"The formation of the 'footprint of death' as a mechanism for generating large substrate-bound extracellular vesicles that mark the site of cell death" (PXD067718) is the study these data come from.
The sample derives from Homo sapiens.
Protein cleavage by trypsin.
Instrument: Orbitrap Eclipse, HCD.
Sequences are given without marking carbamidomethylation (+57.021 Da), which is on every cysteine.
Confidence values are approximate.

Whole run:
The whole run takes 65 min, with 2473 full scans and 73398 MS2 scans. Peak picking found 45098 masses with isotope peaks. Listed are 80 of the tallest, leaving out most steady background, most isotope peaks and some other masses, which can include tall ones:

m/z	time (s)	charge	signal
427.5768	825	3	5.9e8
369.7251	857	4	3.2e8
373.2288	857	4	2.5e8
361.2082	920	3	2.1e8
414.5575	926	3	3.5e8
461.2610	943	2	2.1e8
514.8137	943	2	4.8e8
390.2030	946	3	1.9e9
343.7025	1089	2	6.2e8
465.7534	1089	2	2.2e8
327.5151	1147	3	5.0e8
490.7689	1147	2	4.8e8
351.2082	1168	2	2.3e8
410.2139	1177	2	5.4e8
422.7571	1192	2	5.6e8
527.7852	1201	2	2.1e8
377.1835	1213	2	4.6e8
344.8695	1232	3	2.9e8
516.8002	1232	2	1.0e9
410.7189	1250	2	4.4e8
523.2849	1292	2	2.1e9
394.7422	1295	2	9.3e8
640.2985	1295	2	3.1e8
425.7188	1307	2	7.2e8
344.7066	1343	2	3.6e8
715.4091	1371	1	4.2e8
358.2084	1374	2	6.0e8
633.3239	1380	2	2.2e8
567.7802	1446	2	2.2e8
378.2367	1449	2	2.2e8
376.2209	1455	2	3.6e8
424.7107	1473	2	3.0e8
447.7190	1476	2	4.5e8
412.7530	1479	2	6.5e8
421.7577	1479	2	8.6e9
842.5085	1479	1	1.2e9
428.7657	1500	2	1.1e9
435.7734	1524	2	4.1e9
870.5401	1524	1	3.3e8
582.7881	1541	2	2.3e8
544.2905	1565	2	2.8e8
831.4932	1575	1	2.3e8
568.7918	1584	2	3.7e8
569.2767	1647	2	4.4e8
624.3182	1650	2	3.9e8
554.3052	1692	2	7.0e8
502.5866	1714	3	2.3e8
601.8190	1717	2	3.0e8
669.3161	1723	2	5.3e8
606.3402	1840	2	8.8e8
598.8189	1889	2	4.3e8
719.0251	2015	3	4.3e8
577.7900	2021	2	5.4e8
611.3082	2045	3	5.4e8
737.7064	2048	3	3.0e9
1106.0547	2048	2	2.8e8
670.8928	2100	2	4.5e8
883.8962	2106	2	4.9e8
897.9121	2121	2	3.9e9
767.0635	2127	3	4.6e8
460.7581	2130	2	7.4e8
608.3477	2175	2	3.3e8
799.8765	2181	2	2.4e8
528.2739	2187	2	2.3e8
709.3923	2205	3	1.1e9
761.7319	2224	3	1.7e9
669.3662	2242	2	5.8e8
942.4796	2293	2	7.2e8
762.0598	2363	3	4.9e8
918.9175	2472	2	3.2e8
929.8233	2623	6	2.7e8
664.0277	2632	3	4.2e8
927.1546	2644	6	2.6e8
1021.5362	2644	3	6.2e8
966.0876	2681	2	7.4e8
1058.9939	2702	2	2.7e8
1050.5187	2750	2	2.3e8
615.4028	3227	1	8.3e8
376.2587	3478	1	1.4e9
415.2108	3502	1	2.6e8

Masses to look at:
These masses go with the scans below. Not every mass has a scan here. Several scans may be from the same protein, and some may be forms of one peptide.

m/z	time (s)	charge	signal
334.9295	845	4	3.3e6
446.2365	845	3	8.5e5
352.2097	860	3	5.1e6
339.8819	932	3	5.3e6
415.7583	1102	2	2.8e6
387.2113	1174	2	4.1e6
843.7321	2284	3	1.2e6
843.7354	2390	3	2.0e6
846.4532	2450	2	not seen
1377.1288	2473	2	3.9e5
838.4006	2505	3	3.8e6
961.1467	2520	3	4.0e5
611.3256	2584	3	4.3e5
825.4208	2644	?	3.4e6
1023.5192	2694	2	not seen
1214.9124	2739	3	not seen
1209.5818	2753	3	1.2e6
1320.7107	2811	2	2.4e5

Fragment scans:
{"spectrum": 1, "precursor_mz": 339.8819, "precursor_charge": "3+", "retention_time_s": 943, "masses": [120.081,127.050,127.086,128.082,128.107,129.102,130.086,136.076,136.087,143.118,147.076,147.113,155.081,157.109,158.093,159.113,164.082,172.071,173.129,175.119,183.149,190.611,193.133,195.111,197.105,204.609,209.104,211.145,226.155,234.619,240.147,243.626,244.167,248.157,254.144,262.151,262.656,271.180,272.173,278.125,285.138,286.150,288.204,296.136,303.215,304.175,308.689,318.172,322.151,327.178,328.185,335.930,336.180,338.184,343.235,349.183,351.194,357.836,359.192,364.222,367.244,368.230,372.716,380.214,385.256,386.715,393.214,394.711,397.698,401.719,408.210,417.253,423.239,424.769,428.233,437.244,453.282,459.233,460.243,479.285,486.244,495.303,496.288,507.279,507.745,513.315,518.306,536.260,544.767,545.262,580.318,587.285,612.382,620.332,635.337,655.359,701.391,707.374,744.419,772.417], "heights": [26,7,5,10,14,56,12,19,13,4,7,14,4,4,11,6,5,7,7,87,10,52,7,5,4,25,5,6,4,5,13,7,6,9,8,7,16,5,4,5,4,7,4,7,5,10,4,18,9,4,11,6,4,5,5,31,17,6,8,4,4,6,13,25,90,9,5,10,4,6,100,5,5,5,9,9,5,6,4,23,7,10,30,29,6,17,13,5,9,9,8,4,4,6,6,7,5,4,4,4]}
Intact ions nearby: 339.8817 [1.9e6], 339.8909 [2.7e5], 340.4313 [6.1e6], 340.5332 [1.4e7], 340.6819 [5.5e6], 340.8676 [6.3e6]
Best candidate: KYKGRPLR
Estimated confidence: 45%
Alternatives: none
From: Calmodulin-binding transcription activator 1 (CAMTA1, Q9Y6Y1), if the peptide is right
Peak labels:
136.08	imm(Y)
157.11	y1-H2O
158.09	y1-NH3
175.12	y1
193.13	y3^2
271.18	y4^2
288.20	y2
367.24	y3-H2O
368.23	y3-NH3
385.26	y3
Looks chimeric with: GRGHVQPIR (3+, m/z 340.53): b4 408.21, b5 507.28, y4 513.32, y5 612.38, b6 635.34

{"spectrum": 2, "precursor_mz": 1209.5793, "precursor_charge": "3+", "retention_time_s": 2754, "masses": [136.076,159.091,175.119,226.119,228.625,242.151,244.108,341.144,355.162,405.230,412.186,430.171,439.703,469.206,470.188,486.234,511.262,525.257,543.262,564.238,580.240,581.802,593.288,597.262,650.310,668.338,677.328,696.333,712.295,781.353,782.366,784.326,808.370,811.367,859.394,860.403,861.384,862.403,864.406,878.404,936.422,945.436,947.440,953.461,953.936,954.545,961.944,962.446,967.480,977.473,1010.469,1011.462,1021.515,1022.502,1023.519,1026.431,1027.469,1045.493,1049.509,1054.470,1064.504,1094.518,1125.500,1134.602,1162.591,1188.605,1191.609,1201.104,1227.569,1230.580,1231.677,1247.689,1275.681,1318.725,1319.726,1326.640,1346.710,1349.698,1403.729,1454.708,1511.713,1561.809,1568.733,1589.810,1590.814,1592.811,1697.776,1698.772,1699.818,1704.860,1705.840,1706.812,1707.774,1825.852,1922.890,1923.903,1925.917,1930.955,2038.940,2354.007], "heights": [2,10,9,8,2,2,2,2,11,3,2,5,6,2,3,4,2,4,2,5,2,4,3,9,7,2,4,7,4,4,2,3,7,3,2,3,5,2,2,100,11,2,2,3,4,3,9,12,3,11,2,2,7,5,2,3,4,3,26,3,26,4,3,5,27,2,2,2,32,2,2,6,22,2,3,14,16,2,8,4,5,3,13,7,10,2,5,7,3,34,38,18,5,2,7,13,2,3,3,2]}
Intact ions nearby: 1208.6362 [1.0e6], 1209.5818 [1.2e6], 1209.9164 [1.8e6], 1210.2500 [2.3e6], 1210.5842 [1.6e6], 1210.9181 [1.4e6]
Best candidate: YREDLMAGIIIAGWDPQEGGQVYSVPMGGMMVR
Estimated confidence: 99%
Alternatives: none
From: Proteasome subunit beta type-6 (PSMB6, P28072)
Peak labels:
136.08	imm(Y)
159.09	imm(W)
175.12	y1
226.12	internal PQ
242.15	internal AGI
244.11	internal GW
341.14	internal DPQ
355.16	internal PQE
405.23	y3
430.17	internal AGWD
439.70	y8^2
469.21	internal PQEGG
470.19	internal DPQE
525.26	b9^2
564.24	b4
581.80	b10^2
593.29	y5
597.26	internal PQEGGQ
650.31	y6
677.33	b5
781.35	y7
808.37	b6
861.38	b7-H2O
878.40	y8
936.42	b8
961.94	y18^2
962.45	y18^2 iso1
977.47	y9
1010.47	y19-H2O^2
1021.52	a9
1049.51	b9
1064.50	y10
1134.60	a10
1162.59	b10
1227.57	y11
1275.68	b11
1318.73	a12
1319.73	a12 iso1
1326.64	y12
1346.71	b12
1403.73	b13
1454.71	y13
1511.71	y14
1561.81	a14
1568.73	y15
1589.81	b14
1590.81	b14 iso1
1697.78	y16
1698.77	y16 iso1
1704.86	b15
1825.85	y17
1922.89	y18
1923.90	y18 iso1

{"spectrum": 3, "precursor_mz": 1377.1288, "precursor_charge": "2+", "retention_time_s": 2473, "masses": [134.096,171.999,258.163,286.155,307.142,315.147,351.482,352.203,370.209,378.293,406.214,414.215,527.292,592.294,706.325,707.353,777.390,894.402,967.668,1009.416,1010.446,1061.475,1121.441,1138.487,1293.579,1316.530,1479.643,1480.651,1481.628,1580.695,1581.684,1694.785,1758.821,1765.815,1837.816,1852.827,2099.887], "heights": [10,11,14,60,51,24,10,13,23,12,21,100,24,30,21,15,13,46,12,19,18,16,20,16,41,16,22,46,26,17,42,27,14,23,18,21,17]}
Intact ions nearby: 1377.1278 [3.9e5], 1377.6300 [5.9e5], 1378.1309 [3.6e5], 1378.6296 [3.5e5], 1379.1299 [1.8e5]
Best candidate: VWQIQSCSALTGEGVQDGMNWVCK
Estimated confidence: 99%
Alternatives: none
From: ADP-ribosylation factor-like protein 3 (ARL3, P36405)
Peak labels:
258.16	a2
286.16	b2
307.14	y2
315.15	internal WQ
370.21	internal QIQ
406.21	y3
414.22	b3
527.29	b4
592.29	y4
706.33	y5
894.40	y7
1009.42	y8
1293.58	y11
1479.64	y13
1580.70	y14

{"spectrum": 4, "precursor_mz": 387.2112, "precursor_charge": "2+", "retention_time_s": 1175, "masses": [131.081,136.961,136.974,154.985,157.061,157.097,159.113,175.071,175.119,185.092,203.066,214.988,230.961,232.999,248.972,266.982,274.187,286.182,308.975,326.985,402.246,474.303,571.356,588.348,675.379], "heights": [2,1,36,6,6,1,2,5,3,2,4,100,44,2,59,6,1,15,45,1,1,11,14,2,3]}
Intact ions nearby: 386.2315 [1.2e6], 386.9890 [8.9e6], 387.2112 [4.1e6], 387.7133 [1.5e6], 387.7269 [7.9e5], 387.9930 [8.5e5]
Best candidate: SDPSIVR
Estimated confidence: 60%
Alternatives: none
From: Hippocalcin-like protein 1 (HPCAL1, P37235) (or a close relative), if the peptide is right
Peak labels:
175.07	a2
175.12	y1
203.07	b2
274.19	y2
286.18	y5^2
474.30	y4
571.36	y5

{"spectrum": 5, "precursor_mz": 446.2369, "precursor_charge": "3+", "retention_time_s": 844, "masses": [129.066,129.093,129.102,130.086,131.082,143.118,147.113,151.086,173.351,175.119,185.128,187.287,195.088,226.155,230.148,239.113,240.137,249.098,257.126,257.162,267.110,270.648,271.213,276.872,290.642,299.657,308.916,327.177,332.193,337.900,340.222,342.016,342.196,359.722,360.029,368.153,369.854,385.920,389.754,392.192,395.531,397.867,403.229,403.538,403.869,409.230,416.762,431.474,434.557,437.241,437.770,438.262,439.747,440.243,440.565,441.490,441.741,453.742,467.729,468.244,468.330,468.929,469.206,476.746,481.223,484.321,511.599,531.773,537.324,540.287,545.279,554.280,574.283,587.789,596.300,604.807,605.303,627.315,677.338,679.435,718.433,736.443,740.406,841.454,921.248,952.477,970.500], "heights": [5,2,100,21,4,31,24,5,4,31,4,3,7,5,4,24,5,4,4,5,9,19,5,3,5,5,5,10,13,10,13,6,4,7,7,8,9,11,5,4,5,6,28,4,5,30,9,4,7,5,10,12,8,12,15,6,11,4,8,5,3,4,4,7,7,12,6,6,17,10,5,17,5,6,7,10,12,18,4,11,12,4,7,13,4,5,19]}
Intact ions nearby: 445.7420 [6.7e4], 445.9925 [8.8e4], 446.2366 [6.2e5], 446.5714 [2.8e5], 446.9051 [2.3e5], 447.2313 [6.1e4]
Best candidate: KTHETLSHAGQK
Estimated confidence: 99%
Alternatives: none
From: Tumor protein D53 (TPD52L1, Q16890)
Peak labels:
129.10	y1-H2O
130.09	y1-NH3
147.11	y1
230.15	b2
257.13	internal AGQ
257.16	y2-H2O
270.65	y5^2
290.64	b5-NH3^2
332.19	y3
369.85	y10^3
403.23	y4
403.54	y11^3
403.87	y11^3 iso1
440.57	precursor-NH3^3
469.21	internal THET
476.75	y9-H2O^2
531.77	b10^2
540.29	y5
545.28	y10-H2O^2
554.28	y10^2
596.30	y11-NH3^2
604.81	y11^2
605.30	y11^2 iso1
627.32	y6
740.41	y7
841.45	y8
952.48	y9-H2O
970.50	y9

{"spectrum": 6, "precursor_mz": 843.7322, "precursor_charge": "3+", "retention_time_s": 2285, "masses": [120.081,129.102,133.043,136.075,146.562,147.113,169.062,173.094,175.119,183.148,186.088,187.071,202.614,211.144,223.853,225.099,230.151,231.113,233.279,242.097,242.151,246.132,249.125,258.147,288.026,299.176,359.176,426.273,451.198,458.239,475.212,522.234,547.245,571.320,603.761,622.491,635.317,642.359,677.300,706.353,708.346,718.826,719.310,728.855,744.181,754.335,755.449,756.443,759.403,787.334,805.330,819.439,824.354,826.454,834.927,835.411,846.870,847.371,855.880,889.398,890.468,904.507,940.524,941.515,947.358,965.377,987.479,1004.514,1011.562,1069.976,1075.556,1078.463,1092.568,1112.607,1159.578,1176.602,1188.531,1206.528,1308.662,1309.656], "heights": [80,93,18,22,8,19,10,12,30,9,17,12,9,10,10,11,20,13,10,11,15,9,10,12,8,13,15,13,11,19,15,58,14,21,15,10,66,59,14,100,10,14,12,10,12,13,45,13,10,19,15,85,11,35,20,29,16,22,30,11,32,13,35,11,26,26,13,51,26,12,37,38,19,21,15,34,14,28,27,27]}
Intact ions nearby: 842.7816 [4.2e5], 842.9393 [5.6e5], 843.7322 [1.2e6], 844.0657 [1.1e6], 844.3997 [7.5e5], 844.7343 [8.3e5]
Best candidate: EGMTKEECLQFTANALALAM[Oxidation]ER
Estimated confidence: 99%
Alternatives: none
From: Proteasome subunit beta type-6 (PSMB6, P28072)
Peak labels:
120.08	imm(F)
133.04	imm(C(cam))
169.06	b2-H2O
173.09	internal TA
175.12	y1
186.09	internal AN
187.07	b2
230.15	internal TK
231.11	internal FT-H2O
242.15	internal LQ
249.13	internal FT
258.15	internal KE
451.20	y3
458.24	y4-CH4SO
522.23	y4
547.25	b5
571.32	y5-CH4SO
603.76	b10^2
635.32	y5
642.36	y6-CH4SO
677.30	b11^2
706.35	y6
718.83	b12-H2O^2
719.31	b12-NH3^2
754.34	b13-H2O^2
787.33	b7-H2O
805.33	b7
819.44	y7
846.87	b15-H2O^2
847.37	b15-NH3^2
855.88	b15^2
890.47	y8
940.52	y9-CH4SO
947.36	b8-H2O
965.38	b8
987.48	y9-NH3
1004.51	y9
1011.56	y10-CH4SO
1075.56	y10
1078.46	b9
1112.61	y11-CH4SO
1159.58	y11-NH3
1176.60	y11
1206.53	b10

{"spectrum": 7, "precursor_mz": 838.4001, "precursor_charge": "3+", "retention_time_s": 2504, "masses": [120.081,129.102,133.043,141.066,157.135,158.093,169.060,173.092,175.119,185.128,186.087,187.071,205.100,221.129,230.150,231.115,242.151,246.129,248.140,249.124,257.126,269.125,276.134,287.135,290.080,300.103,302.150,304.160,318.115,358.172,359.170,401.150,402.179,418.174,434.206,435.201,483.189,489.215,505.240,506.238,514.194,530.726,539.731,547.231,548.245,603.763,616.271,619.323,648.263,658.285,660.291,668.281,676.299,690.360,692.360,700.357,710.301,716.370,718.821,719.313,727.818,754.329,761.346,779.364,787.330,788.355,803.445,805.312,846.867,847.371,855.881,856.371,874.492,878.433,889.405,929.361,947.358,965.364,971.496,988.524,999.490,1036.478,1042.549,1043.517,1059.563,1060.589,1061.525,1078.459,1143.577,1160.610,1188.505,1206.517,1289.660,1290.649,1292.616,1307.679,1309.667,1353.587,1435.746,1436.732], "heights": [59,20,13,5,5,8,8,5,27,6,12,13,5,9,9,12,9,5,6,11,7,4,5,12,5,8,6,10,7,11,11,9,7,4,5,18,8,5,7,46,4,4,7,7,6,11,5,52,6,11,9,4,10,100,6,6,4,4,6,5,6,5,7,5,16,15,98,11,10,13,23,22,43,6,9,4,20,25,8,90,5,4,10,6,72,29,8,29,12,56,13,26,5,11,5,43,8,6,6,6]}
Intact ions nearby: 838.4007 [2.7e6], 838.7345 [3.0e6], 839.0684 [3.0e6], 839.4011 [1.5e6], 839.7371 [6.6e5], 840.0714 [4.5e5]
Compared with scan 6, the neutral mass is about 16.00 Da lighter. The peaks in common include that scan's b2, b8, b9, b10, b10^2, b15^2 and y1. Shifted by that mass: that scan's y3 to 435.20, y4 to 506.24, y5 to 619.32, y6 to 690.36, y7 to 803.45.
Best candidate: EGMTKEECLQFTANALALAMER
Estimated confidence: 99%
Alternatives: none
From: Proteasome subunit beta type-6 (PSMB6, P28072)
Peak labels:
120.08	imm(F)
133.04	imm(C(cam))
157.14	internal AL-CO
158.09	y1-NH3
169.06	b2-H2O
173.09	internal TA
175.12	y1
185.13	internal AL
186.09	internal AN
187.07	b2
221.13	internal FT-CO
230.15	internal TK
231.12	internal FT-H2O
242.15	internal LQ
248.14	internal QF-CO
249.12	internal FT
257.13	internal ANA
276.13	internal QF
287.14	y2-NH3
290.08	internal EC
300.10	b3-H2O
304.16	y2
318.12	b3
358.17	internal TANA
401.15	b4-H2O
402.18	internal CLQ
418.17	y3-NH3
434.21	internal FTAN
435.20	y3
483.19	b8^2
489.22	y4-NH3
506.24	y4
530.73	b9-H2O^2
539.73	b9^2
603.76	b10^2
619.32	y5
658.29	b6-H2O
668.28	b11-H2O^2
676.30	b6
690.36	y6
718.82	b12-H2O^2
719.31	b12-NH3^2
727.82	b12^2
754.33	b13-H2O^2
787.33	b7-H2O
803.45	y7
846.87	b15-H2O^2
847.37	b15-NH3^2
855.88	b15^2
874.49	y8
947.36	b8-H2O
965.36	b8
971.50	y9-NH3
988.52	y9
1042.55	y10-NH3
1059.56	y10
1078.46	b9
1143.58	y11-NH3
1160.61	y11
1188.51	b10-H2O
1206.52	b10
1289.66	y12-H2O
1290.65	y12-NH3
1307.68	y12
1353.59	b11
1435.75	y13

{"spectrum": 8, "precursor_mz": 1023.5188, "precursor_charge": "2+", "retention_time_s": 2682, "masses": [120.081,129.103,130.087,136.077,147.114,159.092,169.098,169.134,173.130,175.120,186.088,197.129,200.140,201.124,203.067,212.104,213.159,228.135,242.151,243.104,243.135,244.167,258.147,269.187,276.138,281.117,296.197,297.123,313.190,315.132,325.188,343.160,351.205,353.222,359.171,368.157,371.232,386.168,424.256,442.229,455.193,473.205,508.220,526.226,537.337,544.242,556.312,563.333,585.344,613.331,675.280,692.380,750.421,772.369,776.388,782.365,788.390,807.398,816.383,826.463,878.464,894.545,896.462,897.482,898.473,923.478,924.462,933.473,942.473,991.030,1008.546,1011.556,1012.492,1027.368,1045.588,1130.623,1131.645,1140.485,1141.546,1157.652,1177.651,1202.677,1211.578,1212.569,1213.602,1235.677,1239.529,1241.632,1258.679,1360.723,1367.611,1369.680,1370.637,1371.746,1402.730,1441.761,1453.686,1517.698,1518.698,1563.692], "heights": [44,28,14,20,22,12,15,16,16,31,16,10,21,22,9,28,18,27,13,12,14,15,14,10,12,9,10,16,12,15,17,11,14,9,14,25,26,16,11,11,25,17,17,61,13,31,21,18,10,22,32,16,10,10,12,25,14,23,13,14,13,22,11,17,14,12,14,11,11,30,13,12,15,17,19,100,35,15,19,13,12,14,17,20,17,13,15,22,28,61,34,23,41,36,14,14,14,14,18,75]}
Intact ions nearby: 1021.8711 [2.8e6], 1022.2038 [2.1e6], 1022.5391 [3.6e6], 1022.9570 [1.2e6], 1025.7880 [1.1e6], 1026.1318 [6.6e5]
Best candidate: [Acetyl]-AGGSASAMLQPLLDNQVGFK
Estimated confidence: 85%
Alternatives: none
From: Proteasome subunit beta type-1 (PSMB1, P20618)
Peak labels:
120.08	imm(F)
129.10	y1-H2O
130.09	y1-NH3
147.11	y1
297.12	b4-H2O
315.13	b4
351.21	y3
368.16	b5-H2O
386.17	b5
455.19	b6-H2O
473.21	b6
526.23	b7-H2O
544.24	b7
675.28	b8
692.38	y6
807.40	y7
1130.62	y10
1241.63	y11-NH3
1258.68	y11
1371.75	y12

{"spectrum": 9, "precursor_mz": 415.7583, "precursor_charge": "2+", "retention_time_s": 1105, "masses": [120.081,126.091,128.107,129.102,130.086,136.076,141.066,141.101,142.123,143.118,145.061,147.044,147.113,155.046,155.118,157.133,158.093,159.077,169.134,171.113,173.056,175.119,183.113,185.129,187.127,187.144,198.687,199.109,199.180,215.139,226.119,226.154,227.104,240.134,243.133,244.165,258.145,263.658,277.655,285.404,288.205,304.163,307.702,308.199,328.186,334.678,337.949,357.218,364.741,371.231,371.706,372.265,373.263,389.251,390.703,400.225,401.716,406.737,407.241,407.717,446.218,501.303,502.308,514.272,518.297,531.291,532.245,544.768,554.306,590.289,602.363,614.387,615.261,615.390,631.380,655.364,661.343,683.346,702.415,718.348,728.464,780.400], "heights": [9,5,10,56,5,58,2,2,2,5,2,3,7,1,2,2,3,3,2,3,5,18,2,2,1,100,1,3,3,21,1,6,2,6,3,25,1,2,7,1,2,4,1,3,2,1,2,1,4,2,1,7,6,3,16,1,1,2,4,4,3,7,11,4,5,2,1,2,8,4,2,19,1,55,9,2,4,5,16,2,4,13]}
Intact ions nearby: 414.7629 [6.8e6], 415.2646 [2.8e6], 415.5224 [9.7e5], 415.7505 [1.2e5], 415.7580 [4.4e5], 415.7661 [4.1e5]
Best candidate: KALETLR
Estimated confidence: 45%
Alternatives: KAIETLR [45%]
I/L variants: identical fragment masses.
From: Induced myeloid leukemia cell differentiation protein Mcl-1 (MCL1, Q07820) (or a close relative)
Peak labels (first sequence):
158.09	y1-NH3
175.12	y1
183.11	b2-NH3
288.21	y2
389.25	y3
407.24	precursor-NH3^2
518.30	y4
631.38	y5
702.42	y6

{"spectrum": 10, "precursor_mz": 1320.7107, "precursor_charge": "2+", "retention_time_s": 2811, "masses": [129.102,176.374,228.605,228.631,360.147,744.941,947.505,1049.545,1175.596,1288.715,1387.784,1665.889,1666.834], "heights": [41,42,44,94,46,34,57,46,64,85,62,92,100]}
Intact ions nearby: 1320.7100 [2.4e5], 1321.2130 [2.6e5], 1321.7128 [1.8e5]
Best candidate: QALQELTQNQVVLLDTLEQEISK
Estimated confidence: 60%
Alternatives: none
From: Biogenesis of lysosome-related organelles complex 1 subunit 6 (BLOC1S6, Q9UL45), if the peptide is right
Peak labels:
129.10	y1-H2O
947.51	y8
1175.60	y10
1288.72	y11
1387.78	y12

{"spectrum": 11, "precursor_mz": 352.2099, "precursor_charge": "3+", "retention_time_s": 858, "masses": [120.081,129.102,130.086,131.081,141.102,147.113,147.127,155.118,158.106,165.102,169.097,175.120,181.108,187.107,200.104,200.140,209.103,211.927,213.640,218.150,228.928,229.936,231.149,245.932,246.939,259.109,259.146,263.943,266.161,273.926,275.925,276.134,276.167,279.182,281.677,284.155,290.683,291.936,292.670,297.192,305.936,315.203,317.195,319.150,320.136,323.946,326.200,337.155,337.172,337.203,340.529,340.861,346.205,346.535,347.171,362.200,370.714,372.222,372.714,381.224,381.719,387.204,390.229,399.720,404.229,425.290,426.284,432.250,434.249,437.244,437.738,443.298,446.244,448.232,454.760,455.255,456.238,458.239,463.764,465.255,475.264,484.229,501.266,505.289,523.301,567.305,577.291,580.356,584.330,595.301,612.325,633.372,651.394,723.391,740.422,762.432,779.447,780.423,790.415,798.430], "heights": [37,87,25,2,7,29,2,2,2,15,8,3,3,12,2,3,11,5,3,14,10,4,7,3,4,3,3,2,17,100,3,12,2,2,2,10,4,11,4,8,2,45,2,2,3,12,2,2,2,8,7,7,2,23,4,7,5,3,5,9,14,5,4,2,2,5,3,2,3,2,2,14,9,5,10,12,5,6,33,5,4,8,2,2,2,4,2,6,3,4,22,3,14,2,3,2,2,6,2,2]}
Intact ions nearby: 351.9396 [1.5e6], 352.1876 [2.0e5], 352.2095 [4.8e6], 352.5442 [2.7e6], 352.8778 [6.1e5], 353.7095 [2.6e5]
Best candidate: KFQAHKPAK
Estimated confidence: 99%
Alternatives: none
From: Leydig cell tumor 10 kDa protein homolog (C19orf53, Q9UNZ5)
Peak labels:
120.08	imm(F)
129.10	y1-H2O
130.09	y1-NH3
141.10	internal PA-CO
147.11	y1
158.11	y3^2
169.10	internal PA
181.11	internal AH-CO
200.10	internal QA
200.14	y2-H2O
209.10	internal AH
213.64	y4-NH3^2
218.15	y2
259.15	b2-NH3
266.16	internal HK
276.13	internal FQ
276.17	b2
290.68	y5^2
297.19	y3-H2O
315.20	y3
326.20	y6^2
346.21	precursor-H2O^3
346.54	precursor-NH3^3
347.17	internal FQA
362.20	b6-NH3^2
370.71	b6^2
381.72	y7-NH3^2
387.20	b3-NH3
390.23	y7^2
404.23	b3
434.25	internal AHKP
443.30	y4
446.24	b8-NH3^2
454.76	b8^2
455.26	y8-NH3^2
458.24	b4-NH3
463.76	y8^2
465.26	internal QAHK
475.26	b4
484.23	internal FQAH
580.36	y5
584.33	a5
595.30	b5-NH3
612.33	b5
651.39	y6
723.39	b6-NH3
740.42	b6
762.43	y7-NH3
779.45	y7

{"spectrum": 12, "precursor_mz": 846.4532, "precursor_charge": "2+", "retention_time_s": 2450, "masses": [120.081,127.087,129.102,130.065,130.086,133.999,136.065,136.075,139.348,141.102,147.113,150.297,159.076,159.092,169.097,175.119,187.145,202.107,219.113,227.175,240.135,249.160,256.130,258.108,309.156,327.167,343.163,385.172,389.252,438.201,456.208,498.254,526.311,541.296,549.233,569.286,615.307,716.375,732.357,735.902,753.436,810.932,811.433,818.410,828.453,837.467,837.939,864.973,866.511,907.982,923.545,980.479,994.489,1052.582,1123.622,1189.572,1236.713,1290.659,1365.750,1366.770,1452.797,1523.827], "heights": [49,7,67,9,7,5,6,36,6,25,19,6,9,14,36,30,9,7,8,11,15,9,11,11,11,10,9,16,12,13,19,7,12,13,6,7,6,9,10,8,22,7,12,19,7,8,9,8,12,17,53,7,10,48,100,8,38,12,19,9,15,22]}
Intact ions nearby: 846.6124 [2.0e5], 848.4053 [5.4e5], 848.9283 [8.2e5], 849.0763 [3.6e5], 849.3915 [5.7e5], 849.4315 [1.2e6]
Best candidate: APASEIAEGLNLHTIR
Estimated confidence: 90%
Alternatives: none
From: ADP-ribosylation factor-like protein 3 (ARL3, P36405)
Peak labels:
141.10	a2
159.08	internal AS
169.10	b2
175.12	y1
240.14	b3
256.13	internal PAS
258.11	internal AEG
309.16	b4-H2O
327.17	b4
385.17	internal PASE
389.25	y3
438.20	b5-H2O
456.21	b5
498.25	internal PASEI
526.31	y4
541.30	a6
569.29	b6
753.44	y6
810.93	y15^2
811.43	y15^2 iso1
837.47	precursor-H2O^2
837.94	precursor-NH3^2
866.51	y7
923.55	y8
1052.58	y9
1123.62	y10
1236.71	y11
1365.75	y12
1452.80	y13
1523.83	y14

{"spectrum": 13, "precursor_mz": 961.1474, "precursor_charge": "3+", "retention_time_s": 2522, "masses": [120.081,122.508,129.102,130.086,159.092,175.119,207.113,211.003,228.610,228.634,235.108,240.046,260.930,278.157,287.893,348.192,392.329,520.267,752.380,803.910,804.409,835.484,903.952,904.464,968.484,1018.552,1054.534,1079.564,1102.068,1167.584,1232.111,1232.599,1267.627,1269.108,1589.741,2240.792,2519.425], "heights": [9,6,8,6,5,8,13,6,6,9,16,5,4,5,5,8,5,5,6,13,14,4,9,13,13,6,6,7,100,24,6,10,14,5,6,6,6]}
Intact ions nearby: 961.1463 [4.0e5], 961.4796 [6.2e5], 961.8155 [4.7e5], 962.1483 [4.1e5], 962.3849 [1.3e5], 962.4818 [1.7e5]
Best candidate: SFIAEMPAVETVPSPFVGRDEAAFASR
Estimated confidence: 90%
Alternatives: none
From: FHF complex subunit HOOK-interacting protein 1A (FHIP1A, Q05DH4)
Peak labels:
120.08	imm(F)
175.12	y1
207.11	a2
235.11	b2
348.19	b3
803.91	y15^2
804.41	y15^2 iso1
903.95	y17^2
968.48	y18^2
1102.07	y21^2
1167.58	y22^2
1232.11	y23^2
1267.63	y24^2

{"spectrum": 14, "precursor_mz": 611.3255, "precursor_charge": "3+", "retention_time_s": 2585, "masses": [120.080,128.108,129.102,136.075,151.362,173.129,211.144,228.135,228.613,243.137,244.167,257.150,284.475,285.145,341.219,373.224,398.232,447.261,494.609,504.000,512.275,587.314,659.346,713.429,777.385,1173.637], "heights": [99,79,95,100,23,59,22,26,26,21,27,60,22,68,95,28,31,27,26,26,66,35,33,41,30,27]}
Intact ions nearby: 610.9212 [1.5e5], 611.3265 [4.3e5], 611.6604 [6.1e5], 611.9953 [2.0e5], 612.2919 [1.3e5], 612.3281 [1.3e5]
Best candidate: [Acetyl]-IEINFPAEYPFKPPK
Estimated confidence: 90%
Alternatives: none
From: Ubiquitin-conjugating enzyme E2 L3 (UBE2L3, P68036)
Peak labels:
120.08	imm(F)
128.11	a1
129.10	y1-H2O
136.08	imm(Y)
228.14	internal IN
243.14	internal EI
244.17	y2
257.15	a2
285.15	b2
341.22	y3
373.22	internal PFK
398.23	b3
512.28	b4
587.31	y10^2
659.35	b5
713.43	y6
1173.64	y10

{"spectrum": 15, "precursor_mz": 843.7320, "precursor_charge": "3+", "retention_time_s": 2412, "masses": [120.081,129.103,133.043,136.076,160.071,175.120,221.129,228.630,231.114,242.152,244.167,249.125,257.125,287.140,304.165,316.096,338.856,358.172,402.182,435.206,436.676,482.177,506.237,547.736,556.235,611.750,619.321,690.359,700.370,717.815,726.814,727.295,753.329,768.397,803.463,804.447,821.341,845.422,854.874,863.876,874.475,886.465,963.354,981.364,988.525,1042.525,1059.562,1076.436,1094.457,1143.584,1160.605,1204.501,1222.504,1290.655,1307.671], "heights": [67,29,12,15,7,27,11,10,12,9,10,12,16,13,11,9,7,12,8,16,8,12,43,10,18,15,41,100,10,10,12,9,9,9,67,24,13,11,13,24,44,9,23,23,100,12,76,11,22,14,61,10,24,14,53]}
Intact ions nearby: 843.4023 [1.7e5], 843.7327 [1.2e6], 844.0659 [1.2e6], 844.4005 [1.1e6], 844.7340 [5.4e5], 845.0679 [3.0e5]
Compared with scan 7, this peptide measures about 16.00 Da heavier. The peaks in common include scan 7's y4, y5, y6, y8, y9, y10, y11 and y12. Moved by the same mass, divided by the ion's charge: that scan's b8 to 981.36, b9 to 1094.46, b9^2 to 547.74, b10 to 1222.50, b10^2 to 611.75.
Best candidate: EGM[Oxidation]TKEECLQFTANALALAMER
Estimated confidence: 99%
Alternatives: none
From: Proteasome subunit beta type-6 (PSMB6, P28072)
Peak labels:
120.08	imm(F)
133.04	imm(C(cam))
175.12	y1
221.13	internal FT-CO
231.11	internal FT-H2O
242.15	internal LQ
249.13	internal FT
257.13	internal ANA
287.14	y2-NH3
304.17	y2
316.10	b3-H2O
358.17	internal TANA
402.18	internal CLQ
435.21	y3
482.18	b8-H2O^2
506.24	y4
547.74	b9^2
611.75	b10^2
619.32	y5
690.36	y6
726.81	b12-H2O^2
727.30	b12-NH3^2
821.34	b7
854.87	b15-H2O^2
863.88	b15^2
874.48	y8
963.35	b8-H2O
981.36	b8
988.53	y9
1042.53	y10-NH3
1059.56	y10
1076.44	b9-H2O
1094.46	b9
1143.58	y11-NH3
1160.61	y11
1204.50	b10-H2O
1222.50	b10
1290.66	y12-NH3
1307.67	y12

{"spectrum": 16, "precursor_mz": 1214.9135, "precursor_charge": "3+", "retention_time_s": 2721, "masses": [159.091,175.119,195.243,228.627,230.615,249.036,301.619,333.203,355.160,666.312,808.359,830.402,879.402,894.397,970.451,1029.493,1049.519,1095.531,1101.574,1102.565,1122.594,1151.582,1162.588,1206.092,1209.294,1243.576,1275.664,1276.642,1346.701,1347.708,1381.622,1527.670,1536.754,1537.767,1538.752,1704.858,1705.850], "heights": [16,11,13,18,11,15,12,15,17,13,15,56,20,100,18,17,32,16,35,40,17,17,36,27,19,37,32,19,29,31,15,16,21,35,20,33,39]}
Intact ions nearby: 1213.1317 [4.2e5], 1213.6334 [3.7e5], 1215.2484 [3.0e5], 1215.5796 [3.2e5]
Best candidate: YREDLMAGIIIAGWDPQEGGQVYSVPMGGM[Oxidation]MVR
Estimated confidence: 45%
Alternatives: YREDLMAGIIIAGWDPQEGGQVYSVPMGGMM[Oxidation]VR [35%]; YREDLMAGIIIAGWDPQEGGQVYSVPM[Oxidation]GGMMVR [5%]
Too few site-determining ions to place the modification firmly.
From: Proteasome subunit beta type-6 (PSMB6, P28072)
Peak labels (first sequence):
159.09	imm(W)
175.12	y1
355.16	internal PQE
666.31	y6
808.36	b6
830.40	y8-CH4SO
879.40	b7
894.40	y8
1049.52	b9
1162.59	b10
1243.58	y11
1275.66	b11
1346.70	b12
1347.71	b12 iso1
1704.86	b15
1705.85	b15 iso1

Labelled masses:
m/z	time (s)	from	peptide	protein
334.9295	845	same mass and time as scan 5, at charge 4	KTHETLSHAGQK	TPD52L1
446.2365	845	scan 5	KTHETLSHAGQK	TPD52L1
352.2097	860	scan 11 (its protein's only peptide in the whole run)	KFQAHKPAK	C19orf53 (rests on one peptide)
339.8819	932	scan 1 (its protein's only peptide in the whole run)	KYKGRPLR (only a guess)	CAMTA1, if the peptide is right (rests on one peptide)
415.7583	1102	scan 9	KALETLR (I or L uncertain)	MCL1 (or a close relative)
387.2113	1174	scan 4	SDPSIVR (uncertain)	HPCAL1 (or a close relative), if the peptide is right
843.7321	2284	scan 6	EGMTKEECLQFTANALALAM[Oxidation]ER	PSMB6
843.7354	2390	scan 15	EGM[Oxidation]TKEECLQFTANALALAMER	PSMB6
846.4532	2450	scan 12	APASEIAEGLNLHTIR	ARL3
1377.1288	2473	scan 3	VWQIQSCSALTGEGVQDGMNWVCK	ARL3
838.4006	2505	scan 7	EGMTKEECLQFTANALALAMER	PSMB6
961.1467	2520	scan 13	SFIAEMPAVETVPSPFVGRDEAAFASR	FHIP1A
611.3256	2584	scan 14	[Acetyl]-IEINFPAEYPFKPPK	UBE2L3
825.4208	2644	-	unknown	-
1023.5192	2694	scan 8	[Acetyl]-AGGSASAMLQPLLDNQVGFK	PSMB1
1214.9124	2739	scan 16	YREDLMAGIIIAGWDPQEGGQVYSVPMGGM[Oxidation]MVR (site uncertain)	PSMB6
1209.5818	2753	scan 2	YREDLMAGIIIAGWDPQEGGQVYSVPMGGMMVR	PSMB6
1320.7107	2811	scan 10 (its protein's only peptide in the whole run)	QALQELTQNQVVLLDTLEQEISK (uncertain)	BLOC1S6, if the peptide is right (rests on one peptide)

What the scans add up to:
- Scans 2, 6, 7, 15 and 16: 2 peptides of Proteasome subunit beta type-6 (PSMB6, P28072). These scans cover residues 124-156 and 179-200 of its 239 residues.
- Scans 3 and 12: 2 peptides of ADP-ribosylation factor-like protein 3 (ARL3, P36405). These scans cover residues 134-149 and 152-175 of its 182 residues.